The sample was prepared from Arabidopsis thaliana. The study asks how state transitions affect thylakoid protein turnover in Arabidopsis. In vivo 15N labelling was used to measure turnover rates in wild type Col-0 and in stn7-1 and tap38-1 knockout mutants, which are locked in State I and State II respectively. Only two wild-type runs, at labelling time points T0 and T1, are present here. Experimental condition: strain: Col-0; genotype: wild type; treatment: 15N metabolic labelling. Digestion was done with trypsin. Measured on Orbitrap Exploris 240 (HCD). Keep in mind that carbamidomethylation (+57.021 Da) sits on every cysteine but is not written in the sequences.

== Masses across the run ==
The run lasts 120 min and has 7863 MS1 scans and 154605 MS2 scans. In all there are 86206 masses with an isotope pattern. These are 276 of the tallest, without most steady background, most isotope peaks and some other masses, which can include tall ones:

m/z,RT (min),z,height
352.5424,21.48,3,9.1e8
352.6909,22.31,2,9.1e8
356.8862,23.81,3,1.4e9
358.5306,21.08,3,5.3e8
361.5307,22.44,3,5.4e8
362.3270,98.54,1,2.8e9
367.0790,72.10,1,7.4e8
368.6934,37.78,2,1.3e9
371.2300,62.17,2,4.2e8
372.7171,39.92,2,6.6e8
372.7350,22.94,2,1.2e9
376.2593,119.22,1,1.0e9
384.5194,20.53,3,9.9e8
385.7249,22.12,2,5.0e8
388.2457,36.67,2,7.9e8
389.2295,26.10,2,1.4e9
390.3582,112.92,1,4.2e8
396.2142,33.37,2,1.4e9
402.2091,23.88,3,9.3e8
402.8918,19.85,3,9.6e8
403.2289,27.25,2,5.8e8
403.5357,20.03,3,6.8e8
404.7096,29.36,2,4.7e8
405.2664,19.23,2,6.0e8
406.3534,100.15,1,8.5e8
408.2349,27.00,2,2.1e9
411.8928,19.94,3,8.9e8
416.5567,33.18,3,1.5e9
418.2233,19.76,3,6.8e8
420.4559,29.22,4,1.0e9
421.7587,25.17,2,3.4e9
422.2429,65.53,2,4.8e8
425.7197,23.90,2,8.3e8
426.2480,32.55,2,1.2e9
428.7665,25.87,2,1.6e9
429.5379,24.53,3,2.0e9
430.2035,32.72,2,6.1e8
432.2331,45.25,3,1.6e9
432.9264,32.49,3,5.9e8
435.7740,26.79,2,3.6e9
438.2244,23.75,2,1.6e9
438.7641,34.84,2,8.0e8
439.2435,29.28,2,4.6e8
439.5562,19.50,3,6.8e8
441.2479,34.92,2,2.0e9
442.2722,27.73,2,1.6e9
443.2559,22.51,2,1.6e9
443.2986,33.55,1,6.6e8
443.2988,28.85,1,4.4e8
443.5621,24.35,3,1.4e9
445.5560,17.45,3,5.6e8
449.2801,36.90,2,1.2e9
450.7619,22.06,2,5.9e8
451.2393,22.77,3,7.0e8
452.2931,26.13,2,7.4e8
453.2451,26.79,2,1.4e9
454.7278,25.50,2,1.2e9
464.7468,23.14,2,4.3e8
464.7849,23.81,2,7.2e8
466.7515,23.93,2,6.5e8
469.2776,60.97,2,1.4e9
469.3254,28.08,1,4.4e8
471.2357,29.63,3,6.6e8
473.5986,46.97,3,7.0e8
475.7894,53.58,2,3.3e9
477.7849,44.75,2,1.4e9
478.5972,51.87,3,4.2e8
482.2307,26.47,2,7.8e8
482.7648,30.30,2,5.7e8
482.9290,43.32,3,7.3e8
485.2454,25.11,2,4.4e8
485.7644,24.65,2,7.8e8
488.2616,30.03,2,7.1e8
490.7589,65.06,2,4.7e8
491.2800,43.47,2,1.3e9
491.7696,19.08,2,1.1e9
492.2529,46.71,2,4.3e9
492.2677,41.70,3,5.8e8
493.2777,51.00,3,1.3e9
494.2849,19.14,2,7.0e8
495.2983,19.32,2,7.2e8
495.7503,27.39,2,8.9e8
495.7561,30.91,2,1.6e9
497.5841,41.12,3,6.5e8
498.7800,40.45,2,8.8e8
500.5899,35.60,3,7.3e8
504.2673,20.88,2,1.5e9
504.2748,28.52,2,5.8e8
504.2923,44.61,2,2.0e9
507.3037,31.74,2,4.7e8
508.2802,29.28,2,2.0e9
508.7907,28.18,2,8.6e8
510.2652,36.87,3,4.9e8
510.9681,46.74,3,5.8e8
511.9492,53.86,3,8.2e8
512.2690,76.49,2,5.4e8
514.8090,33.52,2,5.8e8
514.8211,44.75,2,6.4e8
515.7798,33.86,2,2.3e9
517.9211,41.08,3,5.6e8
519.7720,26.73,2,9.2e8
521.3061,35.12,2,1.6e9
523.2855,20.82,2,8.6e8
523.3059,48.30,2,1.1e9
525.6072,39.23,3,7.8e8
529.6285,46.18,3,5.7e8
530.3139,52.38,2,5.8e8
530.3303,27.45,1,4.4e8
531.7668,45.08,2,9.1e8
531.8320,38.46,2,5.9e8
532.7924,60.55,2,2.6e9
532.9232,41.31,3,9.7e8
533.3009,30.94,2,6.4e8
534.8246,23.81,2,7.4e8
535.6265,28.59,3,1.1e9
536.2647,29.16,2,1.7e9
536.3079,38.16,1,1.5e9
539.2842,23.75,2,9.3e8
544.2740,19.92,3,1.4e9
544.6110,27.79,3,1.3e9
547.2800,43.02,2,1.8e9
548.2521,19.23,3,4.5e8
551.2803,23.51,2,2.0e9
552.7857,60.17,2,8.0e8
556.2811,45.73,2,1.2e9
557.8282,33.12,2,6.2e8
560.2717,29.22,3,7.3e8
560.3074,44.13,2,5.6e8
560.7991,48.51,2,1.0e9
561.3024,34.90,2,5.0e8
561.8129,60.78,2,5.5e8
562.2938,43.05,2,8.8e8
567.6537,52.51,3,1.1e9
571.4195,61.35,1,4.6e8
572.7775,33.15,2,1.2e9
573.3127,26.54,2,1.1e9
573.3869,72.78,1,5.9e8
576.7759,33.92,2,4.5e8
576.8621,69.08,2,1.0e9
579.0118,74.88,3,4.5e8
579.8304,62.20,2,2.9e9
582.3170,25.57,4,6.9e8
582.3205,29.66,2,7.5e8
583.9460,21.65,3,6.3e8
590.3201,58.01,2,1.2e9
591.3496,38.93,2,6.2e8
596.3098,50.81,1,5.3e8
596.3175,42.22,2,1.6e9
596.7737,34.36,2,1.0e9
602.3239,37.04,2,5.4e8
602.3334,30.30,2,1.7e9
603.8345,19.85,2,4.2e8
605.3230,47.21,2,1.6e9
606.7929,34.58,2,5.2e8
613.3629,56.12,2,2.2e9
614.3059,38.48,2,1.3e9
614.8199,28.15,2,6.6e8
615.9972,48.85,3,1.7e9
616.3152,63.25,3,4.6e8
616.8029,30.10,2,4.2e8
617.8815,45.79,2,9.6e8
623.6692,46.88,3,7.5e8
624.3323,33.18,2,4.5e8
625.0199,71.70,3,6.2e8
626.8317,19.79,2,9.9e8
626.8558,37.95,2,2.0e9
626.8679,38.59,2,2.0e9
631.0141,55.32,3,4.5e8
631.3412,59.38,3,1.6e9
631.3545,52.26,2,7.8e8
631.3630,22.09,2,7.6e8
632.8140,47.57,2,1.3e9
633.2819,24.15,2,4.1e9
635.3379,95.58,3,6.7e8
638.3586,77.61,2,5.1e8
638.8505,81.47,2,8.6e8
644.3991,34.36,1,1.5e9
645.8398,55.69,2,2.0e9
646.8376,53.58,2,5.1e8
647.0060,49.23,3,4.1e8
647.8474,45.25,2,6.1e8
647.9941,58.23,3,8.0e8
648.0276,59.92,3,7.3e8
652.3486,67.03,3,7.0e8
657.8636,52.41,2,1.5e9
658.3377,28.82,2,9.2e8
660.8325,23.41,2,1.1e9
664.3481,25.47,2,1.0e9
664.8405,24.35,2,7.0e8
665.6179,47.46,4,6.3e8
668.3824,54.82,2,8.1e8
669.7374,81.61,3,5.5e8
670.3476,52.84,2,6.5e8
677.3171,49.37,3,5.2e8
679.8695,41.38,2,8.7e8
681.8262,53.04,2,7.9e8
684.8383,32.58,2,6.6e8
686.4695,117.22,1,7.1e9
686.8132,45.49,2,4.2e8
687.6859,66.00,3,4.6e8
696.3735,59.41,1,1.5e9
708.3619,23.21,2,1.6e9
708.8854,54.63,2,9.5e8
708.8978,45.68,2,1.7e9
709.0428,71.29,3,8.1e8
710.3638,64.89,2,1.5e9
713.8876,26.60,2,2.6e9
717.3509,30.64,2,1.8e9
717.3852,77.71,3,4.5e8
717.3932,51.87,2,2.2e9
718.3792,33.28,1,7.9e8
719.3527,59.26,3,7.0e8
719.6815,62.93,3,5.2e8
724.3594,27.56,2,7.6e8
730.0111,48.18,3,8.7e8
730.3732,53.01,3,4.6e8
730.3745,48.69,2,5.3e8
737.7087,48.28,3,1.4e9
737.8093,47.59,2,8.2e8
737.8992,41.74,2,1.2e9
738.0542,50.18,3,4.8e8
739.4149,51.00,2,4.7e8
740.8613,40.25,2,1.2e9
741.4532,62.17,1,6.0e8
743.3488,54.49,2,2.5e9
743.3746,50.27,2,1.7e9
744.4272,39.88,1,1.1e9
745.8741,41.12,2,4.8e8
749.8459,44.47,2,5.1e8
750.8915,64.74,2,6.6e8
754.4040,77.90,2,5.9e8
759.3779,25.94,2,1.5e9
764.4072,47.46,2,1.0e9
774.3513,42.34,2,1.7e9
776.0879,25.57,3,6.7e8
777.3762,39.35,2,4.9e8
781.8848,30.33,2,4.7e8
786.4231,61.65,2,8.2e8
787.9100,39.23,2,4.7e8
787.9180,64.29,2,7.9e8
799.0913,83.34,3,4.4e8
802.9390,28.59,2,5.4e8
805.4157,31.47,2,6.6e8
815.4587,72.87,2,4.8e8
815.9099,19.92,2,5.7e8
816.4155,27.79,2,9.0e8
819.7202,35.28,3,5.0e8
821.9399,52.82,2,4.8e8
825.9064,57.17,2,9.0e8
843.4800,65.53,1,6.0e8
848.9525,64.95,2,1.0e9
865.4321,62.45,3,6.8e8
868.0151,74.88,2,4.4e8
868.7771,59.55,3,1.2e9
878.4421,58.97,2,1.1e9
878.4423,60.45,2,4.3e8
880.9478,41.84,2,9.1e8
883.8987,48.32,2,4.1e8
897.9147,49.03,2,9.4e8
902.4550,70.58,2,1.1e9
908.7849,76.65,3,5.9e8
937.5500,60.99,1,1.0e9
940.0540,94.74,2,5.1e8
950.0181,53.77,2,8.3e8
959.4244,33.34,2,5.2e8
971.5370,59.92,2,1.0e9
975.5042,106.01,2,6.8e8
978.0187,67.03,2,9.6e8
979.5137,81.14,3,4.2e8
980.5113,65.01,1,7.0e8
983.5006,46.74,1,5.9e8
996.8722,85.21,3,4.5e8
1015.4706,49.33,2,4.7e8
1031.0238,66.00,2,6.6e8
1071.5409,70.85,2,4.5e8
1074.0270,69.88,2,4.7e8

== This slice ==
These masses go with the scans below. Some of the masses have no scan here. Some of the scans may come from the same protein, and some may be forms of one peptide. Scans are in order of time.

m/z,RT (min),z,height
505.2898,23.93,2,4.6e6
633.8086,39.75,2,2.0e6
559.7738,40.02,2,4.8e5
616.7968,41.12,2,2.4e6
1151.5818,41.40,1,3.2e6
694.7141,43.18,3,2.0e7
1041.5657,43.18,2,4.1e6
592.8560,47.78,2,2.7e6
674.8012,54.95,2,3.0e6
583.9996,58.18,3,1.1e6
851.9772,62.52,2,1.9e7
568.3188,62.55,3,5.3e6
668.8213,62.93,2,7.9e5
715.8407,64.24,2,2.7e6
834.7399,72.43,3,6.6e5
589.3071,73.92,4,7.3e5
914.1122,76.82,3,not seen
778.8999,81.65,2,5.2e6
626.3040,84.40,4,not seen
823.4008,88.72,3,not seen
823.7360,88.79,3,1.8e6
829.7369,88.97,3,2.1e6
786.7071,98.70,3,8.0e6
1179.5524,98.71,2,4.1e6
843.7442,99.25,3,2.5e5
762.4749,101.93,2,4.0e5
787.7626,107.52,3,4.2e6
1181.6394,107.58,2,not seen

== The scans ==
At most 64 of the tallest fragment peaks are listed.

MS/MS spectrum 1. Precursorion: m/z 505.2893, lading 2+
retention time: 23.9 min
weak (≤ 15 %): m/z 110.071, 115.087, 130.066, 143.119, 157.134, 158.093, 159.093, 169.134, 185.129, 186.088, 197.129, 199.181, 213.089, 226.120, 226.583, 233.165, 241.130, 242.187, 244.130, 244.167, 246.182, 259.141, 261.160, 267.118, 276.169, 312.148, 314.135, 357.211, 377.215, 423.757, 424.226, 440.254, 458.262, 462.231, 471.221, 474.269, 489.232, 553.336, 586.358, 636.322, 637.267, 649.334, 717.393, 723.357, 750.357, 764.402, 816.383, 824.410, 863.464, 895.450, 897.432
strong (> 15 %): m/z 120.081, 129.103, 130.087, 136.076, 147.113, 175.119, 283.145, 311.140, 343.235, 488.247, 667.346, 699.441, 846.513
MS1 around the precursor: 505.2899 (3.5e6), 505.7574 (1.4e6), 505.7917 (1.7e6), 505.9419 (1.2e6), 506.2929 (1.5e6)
Peak labels: imm(F) (120.081); y1-H2O (129.103); y1-NH3 (130.087); imm(Y) (136.076); y1 (147.113); internal-PV-CO (169.134); internal-PV (197.129); internal-DP (213.089); internal-FL-CO (233.165); internal-LK (242.187); internal-KD (244.130); y2 (246.182); internal-FL (261.160); a2 (283.145); b2 (311.140); y3 (343.235); internal-LKD (357.211); y7²⁺ (423.757); b3 (424.226); y4-H2O (440.254); y4 (458.262); y5 (586.358); b5-H2O (649.334); b5 (667.346); y6 (699.441); b6 (764.402); y7 (846.513); b7 (863.464)
Ranking:
1. YFLKDPVK	high, 99%
Protein: Chlorophyll synthase, chloroplastic (CHLG, Q38833)

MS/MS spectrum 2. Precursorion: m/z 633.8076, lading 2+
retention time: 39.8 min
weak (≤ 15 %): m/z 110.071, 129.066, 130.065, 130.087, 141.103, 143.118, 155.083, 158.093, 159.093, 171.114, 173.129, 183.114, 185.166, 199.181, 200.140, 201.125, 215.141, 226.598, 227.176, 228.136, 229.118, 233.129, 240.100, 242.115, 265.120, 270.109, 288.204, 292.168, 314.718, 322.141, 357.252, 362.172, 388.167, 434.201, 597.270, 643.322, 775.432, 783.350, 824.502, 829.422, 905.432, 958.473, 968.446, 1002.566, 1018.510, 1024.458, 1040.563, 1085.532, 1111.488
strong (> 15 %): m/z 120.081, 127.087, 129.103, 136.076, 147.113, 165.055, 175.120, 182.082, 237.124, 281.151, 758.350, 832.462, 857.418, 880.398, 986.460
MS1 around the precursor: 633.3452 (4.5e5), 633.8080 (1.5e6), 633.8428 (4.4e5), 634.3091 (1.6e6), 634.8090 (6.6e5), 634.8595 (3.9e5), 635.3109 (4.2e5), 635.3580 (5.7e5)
Peak labels: imm(Y) (136.076); imm(W) (159.093); y1 (182.082); b2-NH3 (183.114); b2 (200.140); y2 (281.151); b5 (643.322); b6 (758.350); a7 (829.422); b7 (857.418); a8 (958.473); b8-H2O (968.446); b8 (986.460); b9 (1085.532)
Ranking:
1. KAEQWN[+0.9840]VEVY	fairly high, 95%
Protein: Ferredoxin--NADP reductase, leaf isozyme 2, chloroplastic (LFNR2, Q8W493)

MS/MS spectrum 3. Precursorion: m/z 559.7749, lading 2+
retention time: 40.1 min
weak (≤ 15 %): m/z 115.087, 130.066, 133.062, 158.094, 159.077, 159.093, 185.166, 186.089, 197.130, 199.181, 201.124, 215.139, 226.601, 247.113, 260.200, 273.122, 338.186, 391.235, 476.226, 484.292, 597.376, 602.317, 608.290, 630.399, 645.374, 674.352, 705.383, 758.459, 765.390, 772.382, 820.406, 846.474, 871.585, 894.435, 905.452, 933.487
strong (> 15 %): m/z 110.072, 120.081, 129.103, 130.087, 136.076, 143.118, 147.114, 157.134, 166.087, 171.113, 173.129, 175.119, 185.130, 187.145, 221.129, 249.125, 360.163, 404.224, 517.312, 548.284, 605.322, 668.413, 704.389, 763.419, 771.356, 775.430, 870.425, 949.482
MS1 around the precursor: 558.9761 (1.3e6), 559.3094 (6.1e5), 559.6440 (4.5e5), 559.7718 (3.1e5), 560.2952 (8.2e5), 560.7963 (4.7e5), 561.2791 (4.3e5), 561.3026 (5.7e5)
Peak labels: imm(F) (120.081); y1-H2O (129.103); y1-NH3 (130.087); imm(Y) (136.076); y1 (147.114); a2 (221.129); b2 (249.125); y2 (260.200); y5 (608.290); y6 (771.356); y7 (870.425)
Ranking:
1. TFVYMCGLK	high, 99%
Protein: Ferredoxin--NADP reductase, leaf isozyme 2, chloroplastic (LFNR2, Q8W493) (or a close relative)

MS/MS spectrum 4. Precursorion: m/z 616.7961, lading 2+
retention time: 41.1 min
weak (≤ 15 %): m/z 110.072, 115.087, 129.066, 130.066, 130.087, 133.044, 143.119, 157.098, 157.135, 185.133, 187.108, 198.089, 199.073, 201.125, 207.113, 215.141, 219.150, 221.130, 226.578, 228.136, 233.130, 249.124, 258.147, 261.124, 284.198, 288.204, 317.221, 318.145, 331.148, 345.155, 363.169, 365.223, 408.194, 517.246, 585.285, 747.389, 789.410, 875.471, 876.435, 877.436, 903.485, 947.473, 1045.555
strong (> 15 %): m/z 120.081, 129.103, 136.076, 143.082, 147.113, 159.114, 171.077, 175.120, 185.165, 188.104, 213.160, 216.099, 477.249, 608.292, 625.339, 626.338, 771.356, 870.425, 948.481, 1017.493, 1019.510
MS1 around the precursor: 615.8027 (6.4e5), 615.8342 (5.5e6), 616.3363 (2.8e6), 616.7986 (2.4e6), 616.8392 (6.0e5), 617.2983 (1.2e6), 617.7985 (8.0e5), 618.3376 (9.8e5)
Compared with scan 3, the neutral mass is about 114.04 Da heavier. The peaks in common include that scan's y1, y5, y6 and y7. Moved by the same mass: scan 3's b2 to 363.169 (b3 here).
Peak labels: imm(F) (120.081); y1-H2O (129.103); y1-NH3 (130.087); imm(C(cam)) (133.044); imm(Y) (136.076); y1 (147.113); a2 (188.104); b2-H2O (198.089); b2-NH3 (199.073); b2 (216.099); y3 (317.221); b3-H2O (345.155); b3 (363.169); y4 (477.249); y5 (608.292); y6 (771.356); y7 (870.425); y8 (1017.493)
Ranking:
1. NTFVYMCGLK	high, 99%
Protein: Ferredoxin--NADP reductase, leaf isozyme 2, chloroplastic (LFNR2, Q8W493) (or a close relative)

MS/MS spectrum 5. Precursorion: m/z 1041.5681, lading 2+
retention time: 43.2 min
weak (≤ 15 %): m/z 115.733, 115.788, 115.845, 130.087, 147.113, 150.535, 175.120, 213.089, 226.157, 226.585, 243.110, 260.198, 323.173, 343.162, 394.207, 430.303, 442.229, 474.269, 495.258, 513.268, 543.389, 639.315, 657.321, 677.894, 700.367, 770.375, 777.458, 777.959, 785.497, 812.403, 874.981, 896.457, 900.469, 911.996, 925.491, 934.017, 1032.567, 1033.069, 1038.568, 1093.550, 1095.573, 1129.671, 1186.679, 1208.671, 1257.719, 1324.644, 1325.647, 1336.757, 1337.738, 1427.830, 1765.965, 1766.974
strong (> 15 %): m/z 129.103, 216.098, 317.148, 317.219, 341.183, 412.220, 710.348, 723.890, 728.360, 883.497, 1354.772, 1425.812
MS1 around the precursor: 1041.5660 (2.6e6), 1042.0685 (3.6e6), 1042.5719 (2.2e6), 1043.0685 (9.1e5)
Peak labels: y1-H2O (129.103); y1-NH3 (130.087); y1 (147.113); internal-PD (213.089); b2 (216.098); internal-NQ (243.110); y2 (260.198); b3 (317.148); y3 (317.219); internal-PDK (341.183); internal-PDKA (412.220); y4 (430.303); internal-TPDK (442.229); y5 (543.389); b6-H2O (639.315); b6 (657.321); y14²⁺ (677.894); a7 (700.367); b7-H2O (710.348); b7 (728.360); b16²⁺ (770.375); y16²⁺ (777.458); y16²⁺+i (777.959); y7 (785.497); y18-NH3²⁺ (874.981); y18²⁺ (883.497); b9 (896.457); y19²⁺ (934.017); p-H2O²⁺ (1032.567); p-H2O²⁺+i (1033.069); y11 (1129.671); y12 (1186.679); y13 (1257.719); y14-H2O (1336.757); y14-NH3 (1337.738); y14 (1354.772); y15 (1425.812)
Ranking:
1. SQTPDKAPAGGSSINQLLGIK	high, 99%
Protein: Chlorophyll synthase, chloroplastic (CHLG, Q38833)

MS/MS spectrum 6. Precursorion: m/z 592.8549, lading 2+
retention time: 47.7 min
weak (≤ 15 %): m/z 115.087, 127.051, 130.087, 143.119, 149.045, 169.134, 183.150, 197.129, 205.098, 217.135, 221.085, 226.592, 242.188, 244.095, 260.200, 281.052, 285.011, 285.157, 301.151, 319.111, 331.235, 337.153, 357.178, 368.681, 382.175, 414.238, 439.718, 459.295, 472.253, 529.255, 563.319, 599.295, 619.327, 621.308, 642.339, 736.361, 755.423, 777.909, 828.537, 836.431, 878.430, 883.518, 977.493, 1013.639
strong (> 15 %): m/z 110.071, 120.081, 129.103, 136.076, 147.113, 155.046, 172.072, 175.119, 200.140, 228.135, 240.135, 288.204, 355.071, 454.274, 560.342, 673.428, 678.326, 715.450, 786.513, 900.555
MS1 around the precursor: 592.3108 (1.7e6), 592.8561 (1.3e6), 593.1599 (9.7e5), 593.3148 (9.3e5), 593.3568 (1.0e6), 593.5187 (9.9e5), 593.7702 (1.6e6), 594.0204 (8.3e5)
Peak labels: y1-H2O (129.103); y1-NH3 (130.087); y1 (147.113); b2-NH3 (155.046); b2 (172.072); y2-H2O (242.188); y2 (260.200); b3 (285.157); internal-TQA (301.151); y3 (331.235); b4-NH3 (382.175); internal-ITQA (414.238); y4 (459.295); y5 (560.342); y6 (673.428); y7 (786.513); y8 (900.555); y9 (1013.639)
Ranking:
1. GNLNLITQALK	high, 99%
Protein: Prolycopene isomerase, chloroplastic (CRTISO, Q9M9Y8)

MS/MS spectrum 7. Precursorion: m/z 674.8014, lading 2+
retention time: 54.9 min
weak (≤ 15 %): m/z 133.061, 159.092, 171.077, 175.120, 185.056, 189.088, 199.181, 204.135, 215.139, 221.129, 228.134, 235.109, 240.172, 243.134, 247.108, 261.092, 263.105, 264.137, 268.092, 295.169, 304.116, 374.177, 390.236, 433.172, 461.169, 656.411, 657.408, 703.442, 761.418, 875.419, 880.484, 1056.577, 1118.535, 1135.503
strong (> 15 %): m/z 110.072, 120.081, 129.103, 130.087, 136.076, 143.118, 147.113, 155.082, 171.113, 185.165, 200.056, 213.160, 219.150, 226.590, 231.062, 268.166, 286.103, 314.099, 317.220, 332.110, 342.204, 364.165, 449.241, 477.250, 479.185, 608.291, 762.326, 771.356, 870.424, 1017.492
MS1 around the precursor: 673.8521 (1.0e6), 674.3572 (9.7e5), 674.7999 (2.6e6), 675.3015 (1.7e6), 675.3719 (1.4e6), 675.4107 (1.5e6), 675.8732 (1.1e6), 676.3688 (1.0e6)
Relative to scan 4, the neutral mass is about 116.01 Da heavier. Recurring here: that scan's y1, y3, y4, y5, y6, y7 and y8. Shifted by that mass: that scan's b2 to 332.110 (b3 here).
Peak labels: imm(F) (120.081); y1-H2O (129.103); y1-NH3 (130.087); imm(Y) (136.076); internal-GL-CO (143.118); y1 (147.113); internal-GL (171.113); b2 (231.062); a3 (304.116); b3-H2O (314.099); y3 (317.220); b3 (332.110); b4-H2O (461.169); y4 (477.250); y5 (608.291); y6 (771.356); y7 (870.424); y8 (1017.492); y9 (1118.535)
Ranking:
1. DN[+0.9840]TFVYMCGLK	high, 98%
Protein: Ferredoxin--NADP reductase, leaf isozyme 2, chloroplastic (LFNR2, Q8W493) (or a close relative)

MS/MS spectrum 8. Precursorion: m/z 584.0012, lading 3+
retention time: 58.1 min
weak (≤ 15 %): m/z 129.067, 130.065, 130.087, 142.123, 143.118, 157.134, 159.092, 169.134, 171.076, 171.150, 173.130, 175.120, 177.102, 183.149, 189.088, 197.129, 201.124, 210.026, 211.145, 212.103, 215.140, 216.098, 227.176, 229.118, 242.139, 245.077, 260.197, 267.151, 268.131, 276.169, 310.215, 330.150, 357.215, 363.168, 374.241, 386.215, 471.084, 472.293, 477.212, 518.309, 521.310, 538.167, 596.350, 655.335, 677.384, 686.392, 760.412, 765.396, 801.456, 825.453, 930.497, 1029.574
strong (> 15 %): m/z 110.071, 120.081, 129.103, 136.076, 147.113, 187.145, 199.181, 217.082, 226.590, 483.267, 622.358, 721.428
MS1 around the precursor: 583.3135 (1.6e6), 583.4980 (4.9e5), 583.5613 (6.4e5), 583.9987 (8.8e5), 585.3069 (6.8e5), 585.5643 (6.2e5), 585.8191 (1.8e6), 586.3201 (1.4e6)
Peak labels: imm(F) (120.081); y1-H2O (129.103); y1-NH3 (130.087); y1 (147.113); y2 (260.197); b2 (276.169); internal-PVI (310.215); y3-NH3 (357.215); internal-TFN (363.168); y3 (374.241); b4 (472.293); y4 (521.310); y5 (622.358); internal-PVITDE (655.335); y6 (721.428); b7 (801.456); b8 (930.497); b9 (1029.574)
Ranking:
1. KFPVITDEVVTFNIK	high, 99%
Protein: Outer envelope pore protein 21A, chloroplastic (OEP21A, Q6ID99)

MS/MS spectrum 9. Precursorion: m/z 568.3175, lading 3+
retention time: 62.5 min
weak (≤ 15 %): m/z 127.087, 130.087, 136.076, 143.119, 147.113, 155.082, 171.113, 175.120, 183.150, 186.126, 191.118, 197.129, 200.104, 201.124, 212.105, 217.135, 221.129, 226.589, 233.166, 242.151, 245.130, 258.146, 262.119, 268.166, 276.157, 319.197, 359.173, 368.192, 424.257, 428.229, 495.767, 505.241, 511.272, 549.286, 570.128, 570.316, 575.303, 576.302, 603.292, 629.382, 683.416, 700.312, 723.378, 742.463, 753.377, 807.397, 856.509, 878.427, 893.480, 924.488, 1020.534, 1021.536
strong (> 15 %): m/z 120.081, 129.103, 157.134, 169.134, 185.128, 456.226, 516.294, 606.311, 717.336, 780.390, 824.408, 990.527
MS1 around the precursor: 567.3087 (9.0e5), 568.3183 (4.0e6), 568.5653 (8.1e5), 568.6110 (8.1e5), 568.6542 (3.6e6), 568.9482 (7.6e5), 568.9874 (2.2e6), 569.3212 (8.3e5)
Peak labels: imm(F) (120.081); y1-H2O (129.103); y1-NH3 (130.087); y1 (147.113); a2 (157.134); b2 (185.128); y2-NH3 (201.124); b3 (242.151); internal-PVA (268.166); y3 (319.197); y7-H2O²⁺ (368.192); y5 (549.286); b6 (570.316); y6 (606.311); b7 (683.416); y7 (753.377); y8-NH3 (807.397); y8 (824.408); y10 (1020.534)
Ranking:
1. ALGLQSLPVAFGTETAK	high, 99%
Protein: Chlorophyll synthase, chloroplastic (CHLG, Q38833)

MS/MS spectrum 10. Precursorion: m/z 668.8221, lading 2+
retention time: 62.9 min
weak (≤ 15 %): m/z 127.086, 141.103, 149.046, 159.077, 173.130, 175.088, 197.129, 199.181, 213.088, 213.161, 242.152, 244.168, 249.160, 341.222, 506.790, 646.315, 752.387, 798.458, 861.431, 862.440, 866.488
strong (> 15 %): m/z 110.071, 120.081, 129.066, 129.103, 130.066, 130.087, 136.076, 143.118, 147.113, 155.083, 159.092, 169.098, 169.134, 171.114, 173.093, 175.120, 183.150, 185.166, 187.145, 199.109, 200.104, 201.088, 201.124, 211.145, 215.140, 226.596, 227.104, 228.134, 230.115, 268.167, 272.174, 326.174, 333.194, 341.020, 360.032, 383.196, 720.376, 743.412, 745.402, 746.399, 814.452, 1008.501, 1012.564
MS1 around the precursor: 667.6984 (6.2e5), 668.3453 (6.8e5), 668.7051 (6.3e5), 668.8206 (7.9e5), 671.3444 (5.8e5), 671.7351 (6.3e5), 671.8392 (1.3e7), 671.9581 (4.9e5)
Peak labels: imm(F) (120.081); b2 (129.066); y1-H2O (129.103); y1-NH3 (130.087); y1 (147.113); imm(W) (159.092); b3 (200.104); y2 (333.194); y5 (746.399); y6 (861.431); y6+i (862.440); y7 (1008.501)
Ranking:
1. GAAEFDWNIWK	high, 99%
Protein: Outer envelope pore protein 21A, chloroplastic (OEP21A, Q6ID99)

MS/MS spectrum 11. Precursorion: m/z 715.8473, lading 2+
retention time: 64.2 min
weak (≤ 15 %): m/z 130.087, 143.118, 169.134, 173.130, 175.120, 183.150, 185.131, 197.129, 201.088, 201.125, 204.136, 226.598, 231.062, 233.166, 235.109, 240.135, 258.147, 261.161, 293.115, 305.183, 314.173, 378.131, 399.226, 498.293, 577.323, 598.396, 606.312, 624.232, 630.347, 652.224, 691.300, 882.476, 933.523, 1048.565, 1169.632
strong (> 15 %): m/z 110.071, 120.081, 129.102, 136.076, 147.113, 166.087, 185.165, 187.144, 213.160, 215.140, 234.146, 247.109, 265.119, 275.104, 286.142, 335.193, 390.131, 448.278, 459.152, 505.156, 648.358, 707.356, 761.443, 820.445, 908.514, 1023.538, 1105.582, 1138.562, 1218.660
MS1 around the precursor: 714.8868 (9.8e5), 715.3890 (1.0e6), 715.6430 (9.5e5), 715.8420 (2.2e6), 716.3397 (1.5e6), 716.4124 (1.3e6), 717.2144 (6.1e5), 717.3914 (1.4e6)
Peak labels: imm(F) (120.081); y1-H2O (129.102); y1-NH3 (130.087); imm(Y) (136.076); y1 (147.113); internal-IA (185.131); internal-LT-CO (187.144); internal-LT-H2O (197.129); internal-AE (201.088); internal-LT (215.140); internal-DD (231.062); internal-FI-CO (233.166); y2 (234.146); internal-FI (261.161); a2 (265.119); b2-H2O (275.104); b2 (293.115); internal-IAE (314.173); y3 (335.193); internal-DDF (378.131); b3-H2O (390.131); y4 (448.278); b4-H2O (505.156); y5 (577.323); y6-H2O (630.347); y6 (648.358); b5-H2O (652.224); y7 (761.443); y8 (908.514); y9 (1023.538); y10 (1138.562)
Ranking:
1. EYDDFIAELTSK	fairly high, 90%
Protein: Prolycopene isomerase, chloroplastic (CRTISO, Q9M9Y8)

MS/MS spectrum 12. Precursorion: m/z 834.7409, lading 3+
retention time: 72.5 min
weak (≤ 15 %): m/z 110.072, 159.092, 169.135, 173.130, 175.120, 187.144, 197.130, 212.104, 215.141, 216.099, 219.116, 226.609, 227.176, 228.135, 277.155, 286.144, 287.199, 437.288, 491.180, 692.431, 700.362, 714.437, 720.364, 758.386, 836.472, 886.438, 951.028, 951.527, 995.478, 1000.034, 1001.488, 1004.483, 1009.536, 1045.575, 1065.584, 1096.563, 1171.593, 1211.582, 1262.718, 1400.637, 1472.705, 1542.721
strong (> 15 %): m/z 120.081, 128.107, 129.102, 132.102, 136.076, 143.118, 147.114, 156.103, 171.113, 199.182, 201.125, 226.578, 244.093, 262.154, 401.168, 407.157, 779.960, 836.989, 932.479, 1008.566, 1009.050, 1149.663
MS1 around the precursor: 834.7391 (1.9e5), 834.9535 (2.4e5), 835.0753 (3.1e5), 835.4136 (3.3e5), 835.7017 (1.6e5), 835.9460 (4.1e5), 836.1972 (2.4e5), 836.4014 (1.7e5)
Peak labels: imm(F) (120.081); y1-H2O (129.102); imm(Y) (136.076); a2 (143.118); y1 (147.114); imm(W) (159.092); b2 (171.113); y4²⁺ (277.155); b3 (286.144); b4 (401.168); internal-DDIM[+15.9949] (491.180); y5 (700.362); y6 (886.438); y7 (1001.488); y8-H2O (1096.563); y9 (1171.593); y11 (1400.637); y13 (1542.721)
Ranking:
1. GIDDIM[+15.9949]VSLAANDGIDWFDYKK	high, 99%
Protein: Ferredoxin--NADP reductase, leaf isozyme 2, chloroplastic (LFNR2, Q8W493)

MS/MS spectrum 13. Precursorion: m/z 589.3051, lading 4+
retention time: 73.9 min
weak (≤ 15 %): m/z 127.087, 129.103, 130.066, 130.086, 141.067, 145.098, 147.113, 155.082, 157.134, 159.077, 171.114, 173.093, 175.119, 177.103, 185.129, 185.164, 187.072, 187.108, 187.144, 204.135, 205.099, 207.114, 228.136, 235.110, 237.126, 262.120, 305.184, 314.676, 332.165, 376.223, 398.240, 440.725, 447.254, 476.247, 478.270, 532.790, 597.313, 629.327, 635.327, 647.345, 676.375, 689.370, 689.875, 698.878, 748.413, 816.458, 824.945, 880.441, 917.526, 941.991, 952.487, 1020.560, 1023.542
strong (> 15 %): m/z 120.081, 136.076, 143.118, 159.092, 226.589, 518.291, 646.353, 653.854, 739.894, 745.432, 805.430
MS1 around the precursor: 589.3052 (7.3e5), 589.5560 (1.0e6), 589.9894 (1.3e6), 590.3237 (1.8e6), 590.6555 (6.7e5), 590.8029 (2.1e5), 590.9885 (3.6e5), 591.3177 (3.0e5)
Peak labels: imm(F) (120.081); y1-H2O (129.103); y1-NH3 (130.086); y1 (147.113); a2 (159.077); imm(W) (159.092); b2 (187.072); y8²⁺ (440.725); y9²⁺ (476.247); y4 (478.270); y10²⁺ (532.790); y11²⁺ (597.313); y12²⁺ (653.854); y13²⁺ (689.370); y13²⁺+i (689.875); y14²⁺ (739.894); y16²⁺ (824.945); y8 (880.441); y18²⁺ (941.991)
Ranking:
1. ADVWSFGITALELAHGHAPFSK	high, 99%
Protein: Protein kinase domain-containing protein (At5g14720, A0A384KAM9)
Probable co-eluting peptide: LAM[+15.9949]VGFLGFAVQAAATGK (3+), giving b2 (185.129); y2 (204.135); y3 (305.184); b3 (332.165); y4 (376.223); b6 (635.327); y7 (646.353); b7 (748.413); b8 (805.430); y9 (816.458); b10 (1023.542)

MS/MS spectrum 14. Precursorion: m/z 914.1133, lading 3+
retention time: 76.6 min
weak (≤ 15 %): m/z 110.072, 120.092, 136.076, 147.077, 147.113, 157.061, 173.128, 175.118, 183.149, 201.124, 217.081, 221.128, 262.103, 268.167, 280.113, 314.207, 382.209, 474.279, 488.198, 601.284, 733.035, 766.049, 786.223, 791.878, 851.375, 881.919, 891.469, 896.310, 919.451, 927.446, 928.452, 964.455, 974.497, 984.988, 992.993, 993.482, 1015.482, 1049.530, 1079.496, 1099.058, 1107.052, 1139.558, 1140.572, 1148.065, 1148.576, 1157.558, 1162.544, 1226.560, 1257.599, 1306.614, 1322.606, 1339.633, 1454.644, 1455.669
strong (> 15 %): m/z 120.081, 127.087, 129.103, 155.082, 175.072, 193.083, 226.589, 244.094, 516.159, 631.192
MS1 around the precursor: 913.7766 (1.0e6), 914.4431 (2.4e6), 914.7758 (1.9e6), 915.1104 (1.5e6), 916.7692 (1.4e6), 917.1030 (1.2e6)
Peak labels: none
Ranking: unassigned

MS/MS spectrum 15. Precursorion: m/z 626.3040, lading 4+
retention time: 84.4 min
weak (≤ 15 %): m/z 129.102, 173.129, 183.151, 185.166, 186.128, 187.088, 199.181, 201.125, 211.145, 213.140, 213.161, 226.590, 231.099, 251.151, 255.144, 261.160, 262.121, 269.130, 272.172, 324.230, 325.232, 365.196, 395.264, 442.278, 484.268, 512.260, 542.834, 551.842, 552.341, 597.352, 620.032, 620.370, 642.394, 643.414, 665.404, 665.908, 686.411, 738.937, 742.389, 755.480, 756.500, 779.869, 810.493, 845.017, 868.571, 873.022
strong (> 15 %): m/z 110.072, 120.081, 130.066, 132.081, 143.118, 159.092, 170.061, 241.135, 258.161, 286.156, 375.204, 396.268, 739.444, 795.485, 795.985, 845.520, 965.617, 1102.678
Peak labels: none
Ranking: no peptide assigned

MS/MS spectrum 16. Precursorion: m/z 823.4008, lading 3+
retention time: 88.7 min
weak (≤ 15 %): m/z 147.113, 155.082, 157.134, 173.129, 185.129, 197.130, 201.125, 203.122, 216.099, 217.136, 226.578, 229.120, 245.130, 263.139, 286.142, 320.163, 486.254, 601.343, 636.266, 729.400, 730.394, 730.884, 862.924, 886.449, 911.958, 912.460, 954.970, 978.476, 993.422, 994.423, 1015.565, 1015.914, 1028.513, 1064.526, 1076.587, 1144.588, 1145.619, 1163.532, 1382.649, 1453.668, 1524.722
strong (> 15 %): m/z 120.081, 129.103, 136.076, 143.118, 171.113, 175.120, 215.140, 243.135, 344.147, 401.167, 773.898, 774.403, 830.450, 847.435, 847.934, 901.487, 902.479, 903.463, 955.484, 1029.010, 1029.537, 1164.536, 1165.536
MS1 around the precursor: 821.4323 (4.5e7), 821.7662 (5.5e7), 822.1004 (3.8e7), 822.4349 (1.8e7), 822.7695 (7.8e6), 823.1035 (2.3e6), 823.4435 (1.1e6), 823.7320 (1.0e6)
Peak labels: imm(F) (120.081); y1-H2O (129.103); imm(Y) (136.076); a2 (143.118); y1 (147.113); b2 (171.113); b3 (286.142); internal-IDD (344.147); b4 (401.167); y15²⁺ (862.924); y6 (886.449); y16-H2O²⁺ (903.463); y16²⁺ (912.460); y11 (1382.649); y12 (1453.668); y13 (1524.722)
Ranking:
1. GIDDIMVSLAAND[-18.0106]GIDWFDYKK	very low, 20%
2. GIDDIMVSLAANDGID[-18.0106]WFDYKK	very low, 20%
The doubt is over which residue is modified.
Protein: Ferredoxin--NADP reductase, leaf isozyme 2, chloroplastic (LFNR2, Q8W493), if the peptide is right

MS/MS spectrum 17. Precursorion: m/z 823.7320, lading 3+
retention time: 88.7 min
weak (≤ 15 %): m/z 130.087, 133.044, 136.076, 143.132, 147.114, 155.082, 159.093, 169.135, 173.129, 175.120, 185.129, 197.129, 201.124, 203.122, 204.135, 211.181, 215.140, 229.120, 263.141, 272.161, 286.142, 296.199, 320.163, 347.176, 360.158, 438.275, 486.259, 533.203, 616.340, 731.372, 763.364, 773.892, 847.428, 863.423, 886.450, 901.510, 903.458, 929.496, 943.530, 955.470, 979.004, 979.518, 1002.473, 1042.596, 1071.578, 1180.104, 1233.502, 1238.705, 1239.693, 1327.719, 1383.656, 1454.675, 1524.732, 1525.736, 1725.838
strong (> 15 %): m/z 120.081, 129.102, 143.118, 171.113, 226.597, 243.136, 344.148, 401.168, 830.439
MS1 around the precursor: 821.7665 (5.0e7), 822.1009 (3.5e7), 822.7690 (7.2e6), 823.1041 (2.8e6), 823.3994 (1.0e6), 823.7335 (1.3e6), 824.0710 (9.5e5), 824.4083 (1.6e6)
Peak labels: imm(F) (120.081); y1-H2O (129.102); y1-NH3 (130.087); imm(Y) (136.076); a2 (143.118); y1 (147.114); imm(W) (159.093); b2 (171.113); internal-SL-CO (173.129); internal-LA (185.129); internal-SL (201.124); internal-ID (229.120); internal-SLA (272.161); b3 (286.142); internal-IDD (344.148); b4 (401.168); y3 (438.275); y13²⁺ (763.364); y15²⁺ (863.423); y6 (886.450); y11 (1383.656); y12 (1454.675); y13 (1525.736); y15 (1725.838)
Ranking:
1. GIDDIMVSLAAN[-17.0265]DGIDWFDYKK	very low, 35%
Protein: Ferredoxin--NADP reductase, leaf isozyme 2, chloroplastic (LFNR2, Q8W493), if the peptide is right

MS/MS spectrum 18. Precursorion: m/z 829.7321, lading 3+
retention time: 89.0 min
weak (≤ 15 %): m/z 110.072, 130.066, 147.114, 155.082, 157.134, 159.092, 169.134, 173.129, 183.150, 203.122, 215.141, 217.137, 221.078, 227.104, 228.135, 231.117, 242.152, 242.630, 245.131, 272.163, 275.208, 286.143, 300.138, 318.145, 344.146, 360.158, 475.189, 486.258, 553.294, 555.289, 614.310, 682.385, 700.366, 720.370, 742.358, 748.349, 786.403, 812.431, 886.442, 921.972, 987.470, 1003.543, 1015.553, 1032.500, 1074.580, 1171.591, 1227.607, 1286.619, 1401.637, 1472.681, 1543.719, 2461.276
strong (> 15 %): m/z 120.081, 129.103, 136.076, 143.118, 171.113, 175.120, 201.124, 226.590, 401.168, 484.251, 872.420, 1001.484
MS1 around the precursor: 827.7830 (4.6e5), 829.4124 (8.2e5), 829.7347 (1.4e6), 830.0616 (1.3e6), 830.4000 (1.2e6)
Compared with scan 12, this peptide measures about 15.03 Da lighter. Recurring here: that scan's b2, b3, b4, y1, y5, y6, y7 and y9.
Peak labels: imm(F) (120.081); y1-H2O (129.103); imm(Y) (136.076); a2 (143.118); y1 (147.114); imm(W) (159.092); b2 (171.113); internal-SL-CO (173.129); internal-SL (201.124); internal-MV-CO (203.122); internal-IM-CO (217.137); internal-MV (231.117); internal-IM (245.131); internal-SLA (272.163); y2 (275.208); b3 (286.143); internal-IDD (344.146); internal-DIM (360.158); b4 (401.168); internal-DDIM (475.189); y4 (553.294); y5 (700.366); y15²⁺ (872.420); y6 (886.442); y17²⁺ (987.470); y7 (1001.484); y9 (1171.591); y10 (1286.619); y11 (1401.637); y12 (1472.681); y13 (1543.719)
Ranking:
1. GIDDIMVSLAAN[+0.9840]DGIDWFDYKK	high, 99%
Protein: Ferredoxin--NADP reductase, leaf isozyme 2, chloroplastic (LFNR2, Q8W493)

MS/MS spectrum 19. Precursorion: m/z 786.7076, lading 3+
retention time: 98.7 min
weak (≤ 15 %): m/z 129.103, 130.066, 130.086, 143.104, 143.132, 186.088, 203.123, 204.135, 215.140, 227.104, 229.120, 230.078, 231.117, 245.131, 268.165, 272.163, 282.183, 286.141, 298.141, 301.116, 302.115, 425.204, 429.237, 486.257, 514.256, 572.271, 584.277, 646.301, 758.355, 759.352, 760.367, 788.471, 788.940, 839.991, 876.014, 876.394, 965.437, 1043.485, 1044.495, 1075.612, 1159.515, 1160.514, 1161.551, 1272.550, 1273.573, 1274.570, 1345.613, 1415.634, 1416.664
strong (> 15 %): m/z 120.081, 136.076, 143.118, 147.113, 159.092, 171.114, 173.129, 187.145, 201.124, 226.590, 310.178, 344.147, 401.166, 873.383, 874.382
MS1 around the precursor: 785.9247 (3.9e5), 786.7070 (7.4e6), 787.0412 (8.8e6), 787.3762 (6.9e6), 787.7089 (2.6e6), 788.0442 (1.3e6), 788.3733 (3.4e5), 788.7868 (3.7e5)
Relative to scan 18, this peptide measures about 129.07 Da lighter. Shared peaks include scan 18's b2, b3, b4 and y1. Shifted by that mass: that scan's y11 to 1272.550 (y10 here).
Peak labels: imm(F) (120.081); y1-H2O (129.103); y1-NH3 (130.086); imm(Y) (136.076); a2 (143.118); y1 (147.113); imm(W) (159.092); b2 (171.114); internal-SL-CO (173.129); internal-AN (186.088); internal-SL (201.124); internal-MV-CO (203.123); internal-ID (229.120); internal-ND (230.078); internal-MV (231.117); internal-IM (245.131); internal-SLA (272.163); b3 (286.141); internal-AND (301.116); internal-DW (302.115); y2 (310.178); internal-IDD (344.147); b4 (401.166); y3 (425.204); a5 (486.257); b5 (514.256); y4 (572.271); y5 (758.355); y6 (873.383); y8 (1043.485); y10 (1272.550)
Ranking:
1. GIDDIMVSLAANDGIDWFDYK	high, 99%
Protein: Ferredoxin--NADP reductase, leaf isozyme 2, chloroplastic (LFNR2, Q8W493)

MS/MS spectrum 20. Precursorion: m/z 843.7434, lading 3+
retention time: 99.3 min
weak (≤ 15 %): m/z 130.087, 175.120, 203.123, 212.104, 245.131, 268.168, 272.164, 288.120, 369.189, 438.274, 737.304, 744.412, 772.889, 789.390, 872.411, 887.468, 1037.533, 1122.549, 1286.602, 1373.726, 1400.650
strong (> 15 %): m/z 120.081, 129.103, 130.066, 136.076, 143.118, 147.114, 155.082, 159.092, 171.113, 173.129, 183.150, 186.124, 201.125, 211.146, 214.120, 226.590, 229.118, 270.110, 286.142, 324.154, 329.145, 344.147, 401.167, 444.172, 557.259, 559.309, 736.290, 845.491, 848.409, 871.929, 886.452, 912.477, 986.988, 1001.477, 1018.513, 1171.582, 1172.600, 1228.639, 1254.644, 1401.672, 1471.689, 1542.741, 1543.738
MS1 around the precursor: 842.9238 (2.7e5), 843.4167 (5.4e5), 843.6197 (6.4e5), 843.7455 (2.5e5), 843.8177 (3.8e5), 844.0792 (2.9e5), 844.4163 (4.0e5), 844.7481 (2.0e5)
Relative to scan 12, the neutral mass is about 27.01 Da heavier. Shared peaks include that scan's y1, y6, y7, y9, y11 and y13.
Peak labels: imm(F) (120.081); y1-H2O (129.103); y1-NH3 (130.087); imm(Y) (136.076); internal-GI-CO (143.118); y1 (147.114); imm(W) (159.092); internal-GI (171.113); internal-SL-CO (173.129); a2 (186.124); internal-SL (201.125); b2 (214.120); internal-ID (229.118); internal-IM (245.131); internal-SLA (272.164); internal-DGI (286.142); b3 (329.145); internal-IDD (344.147); internal-DGID (401.167); y3 (438.274); b4 (444.172); b5 (557.259); y15²⁺ (871.929); y6 (886.452); y17²⁺ (986.988); y7 (1001.477); y9 (1171.582); y10 (1286.602); y11 (1400.650); y12 (1471.689); y13 (1542.741); y13+i (1543.738)
Ranking:
1. [+43.0058]-GIDDIMVSLAANDGIDWFDYKK	medium, 80%
Protein: Ferredoxin--NADP reductase, leaf isozyme 2, chloroplastic (LFNR2, Q8W493), if the peptide is right

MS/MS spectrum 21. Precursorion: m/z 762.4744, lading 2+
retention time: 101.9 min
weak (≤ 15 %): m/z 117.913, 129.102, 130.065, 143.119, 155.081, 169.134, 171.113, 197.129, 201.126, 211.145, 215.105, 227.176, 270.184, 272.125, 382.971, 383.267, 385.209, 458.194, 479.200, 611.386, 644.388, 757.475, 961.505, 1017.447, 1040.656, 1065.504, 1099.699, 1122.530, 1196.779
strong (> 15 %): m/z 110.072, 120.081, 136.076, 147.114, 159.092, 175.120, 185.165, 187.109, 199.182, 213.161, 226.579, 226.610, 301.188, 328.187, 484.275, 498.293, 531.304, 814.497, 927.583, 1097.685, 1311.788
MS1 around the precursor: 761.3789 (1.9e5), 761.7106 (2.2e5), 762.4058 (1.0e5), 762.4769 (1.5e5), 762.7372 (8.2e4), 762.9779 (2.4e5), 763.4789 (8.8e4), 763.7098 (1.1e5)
Peak labels: internal-GL-CO (143.119); imm(W) (159.092); internal-GL (171.113); y1 (175.120); a2 (185.165); internal-DV-CO (187.109); internal-LL-CO (199.182); b2 (213.161); internal-DV (215.105); internal-LL (227.176); internal-VGL (270.184); internal-DVG (272.125); b3 (328.187); internal-VGLL (383.267); internal-LDVG (385.209); b5 (484.275); y4 (531.304); y5 (644.388); y6 (757.475); y7 (814.497); y8 (927.583); y9 (1040.656); y10 (1097.685); y12 (1311.788)
Ranking:
1. VLDVGLLGLLGWLR	high, 99%
Protein: Prolycopene isomerase, chloroplastic (CRTISO, Q9M9Y8)

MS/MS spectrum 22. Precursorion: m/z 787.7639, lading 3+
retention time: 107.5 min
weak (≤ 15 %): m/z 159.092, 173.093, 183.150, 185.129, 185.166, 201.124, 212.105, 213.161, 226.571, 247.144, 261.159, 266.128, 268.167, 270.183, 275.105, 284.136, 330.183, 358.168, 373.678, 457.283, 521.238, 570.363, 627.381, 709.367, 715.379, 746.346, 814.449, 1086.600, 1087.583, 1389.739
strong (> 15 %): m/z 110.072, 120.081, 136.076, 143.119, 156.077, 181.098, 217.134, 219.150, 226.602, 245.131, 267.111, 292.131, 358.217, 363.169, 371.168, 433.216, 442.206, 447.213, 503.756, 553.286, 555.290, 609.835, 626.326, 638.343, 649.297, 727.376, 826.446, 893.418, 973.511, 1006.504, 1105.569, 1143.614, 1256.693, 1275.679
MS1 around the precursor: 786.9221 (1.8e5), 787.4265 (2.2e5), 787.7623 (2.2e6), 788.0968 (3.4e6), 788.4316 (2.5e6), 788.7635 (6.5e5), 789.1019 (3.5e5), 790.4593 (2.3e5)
Peak labels: imm(H) (110.072); imm(F) (120.081); imm(Y) (136.076); y1 (156.077); internal-TA (173.093); internal-AL (185.129); internal-LV-CO (185.166); internal-VT (201.124); internal-LV (213.161); internal-PF-CO (217.134); internal-FV-CO (219.150); internal-PF (245.131); internal-FV (247.144); internal-FL (261.159); y2-H2O (266.128); y2-NH3 (267.111); internal-VLG (270.183); b2-NH3 (275.105); y2 (284.136); b2 (292.131); internal-PFL (358.217); b3 (363.169); y3 (371.168); y4 (442.206); internal-PFLV (457.283); b5 (521.238); y5 (555.290); internal-PFLVL (570.363); y6 (626.326); b6 (649.297); y7-H2O (709.367); y7 (727.376); b7 (746.346); y8 (826.446); b8 (893.418); y9 (973.511); b9 (1006.504); y10 (1086.600); b10 (1105.569); y11 (1143.614); y12 (1256.693); b12 (1275.679)
Ranking:
1. YQASAQPFLVLGIFVTALASQH	high, 99%
Protein: Chlorophyll synthase, chloroplastic (CHLG, Q38833)

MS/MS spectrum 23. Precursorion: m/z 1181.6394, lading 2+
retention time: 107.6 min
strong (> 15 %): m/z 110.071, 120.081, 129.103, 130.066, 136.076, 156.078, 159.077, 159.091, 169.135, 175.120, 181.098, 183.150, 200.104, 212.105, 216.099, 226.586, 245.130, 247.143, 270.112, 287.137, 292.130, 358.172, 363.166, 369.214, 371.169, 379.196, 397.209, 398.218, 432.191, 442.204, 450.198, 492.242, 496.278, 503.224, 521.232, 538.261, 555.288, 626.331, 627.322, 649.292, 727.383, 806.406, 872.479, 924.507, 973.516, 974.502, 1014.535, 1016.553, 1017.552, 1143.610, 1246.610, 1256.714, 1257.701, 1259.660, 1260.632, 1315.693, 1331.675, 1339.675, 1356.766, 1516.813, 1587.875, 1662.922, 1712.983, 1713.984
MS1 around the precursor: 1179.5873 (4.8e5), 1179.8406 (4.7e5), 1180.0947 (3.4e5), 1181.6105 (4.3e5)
Peak labels: imm(H) (110.071); imm(F) (120.081); imm(Y) (136.076); y1 (156.078); internal-QAS (287.137); b2 (292.130); internal-QASA (358.172); b3 (363.166); y3 (371.169); b4-H2O (432.191); y4 (442.204); b4 (450.198); b5-H2O (503.224); b5 (521.232); y5-NH3 (538.261); y5 (555.288); y6 (626.331); b6 (649.292); y7 (727.383); y9 (973.516); y11 (1143.610); y12 (1256.714); y16 (1712.983); y16+i (1713.984)
Ranking:
1. YQASAQPFLVLGIFVTALASQH at M+1	high, 99%
Protein: Chlorophyll synthase, chloroplastic (CHLG, Q38833)

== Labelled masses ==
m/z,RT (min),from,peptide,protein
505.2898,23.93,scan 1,YFLKDPVK,CHLG
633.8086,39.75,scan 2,KAEQWN[+0.9840]VEVY,LFNR2
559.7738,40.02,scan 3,TFVYMCGLK,LFNR2 (or a close relative)
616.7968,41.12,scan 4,NTFVYMCGLK,LFNR2 (or a close relative)
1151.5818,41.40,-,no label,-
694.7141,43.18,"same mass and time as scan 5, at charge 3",SQTPDKAPAGGSSINQLLGIK,CHLG
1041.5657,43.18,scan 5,SQTPDKAPAGGSSINQLLGIK,CHLG
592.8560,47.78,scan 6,GNLNLITQALK,CRTISO
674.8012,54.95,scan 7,DN[+0.9840]TFVYMCGLK,LFNR2 (or a close relative)
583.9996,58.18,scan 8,KFPVITDEVVTFNIK,OEP21A
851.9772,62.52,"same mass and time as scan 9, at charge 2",ALGLQSLPVAFGTETAK,CHLG
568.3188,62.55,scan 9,ALGLQSLPVAFGTETAK,CHLG
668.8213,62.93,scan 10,GAAEFDWNIWK,OEP21A
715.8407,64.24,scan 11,EYDDFIAELTSK,CRTISO
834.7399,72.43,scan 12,GIDDIM[+15.9949]VSLAANDGIDWFDYKK,LFNR2
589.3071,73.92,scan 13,ADVWSFGITALELAHGHAPFSK,Protein kinase domain-containing protein (A0A384KAM9)
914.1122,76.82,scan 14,no label,-
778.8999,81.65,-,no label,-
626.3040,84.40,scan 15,no label,-
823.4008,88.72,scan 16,GIDDIMVSLAAND[-18.0106]GIDWFDYKK (only a guess),"LFNR2, if the peptide is right"
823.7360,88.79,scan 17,GIDDIMVSLAAN[-17.0265]DGIDWFDYKK (only a guess),"LFNR2, if the peptide is right"
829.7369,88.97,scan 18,GIDDIMVSLAAN[+0.9840]DGIDWFDYKK,LFNR2
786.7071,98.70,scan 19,GIDDIMVSLAANDGIDWFDYK,LFNR2
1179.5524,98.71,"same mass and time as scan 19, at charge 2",GIDDIMVSLAANDGIDWFDYK,LFNR2
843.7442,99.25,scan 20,[+43.0058]-GIDDIMVSLAANDGIDWFDYKK (uncertain),"LFNR2, if the peptide is right"
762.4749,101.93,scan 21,VLDVGLLGLLGWLR,CRTISO
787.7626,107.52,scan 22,YQASAQPFLVLGIFVTALASQH,CHLG
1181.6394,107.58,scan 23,YQASAQPFLVLGIFVTALASQH at M+1,CHLG

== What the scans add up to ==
- Scans 1, 5, 9, 22 and 23: 4 peptides of Chlorophyll synthase, chloroplastic (CHLG, Q38833). These scans cover residues 68-88, 294-310, 354-361 and 366-387 of its 387 residues.
- Scans 2, 3, 4, 7, 12, 18 and 19: 6 peptides of Ferredoxin--NADP reductase, leaf isozyme 2, chloroplastic (LFNR2, Q8W493). These scans cover residues 320-330, 335-356 and 360-369 of its 369 residues. 3 of the peptides could also come from a close relative. Scans 16, 17 and 20 may belong here too.
- Scans 6, 11 and 21: 3 peptides of Prolycopene isomerase, chloroplastic (CRTISO, Q9M9Y8). These scans cover residues 140-150, 180-191 and 579-592 of its 595 residues.
- Scans 8 and 10: 2 peptides of Outer envelope pore protein 21A, chloroplastic (OEP21A, Q6ID99). These scans cover residues 82-96 and 112-122 of its 167 residues.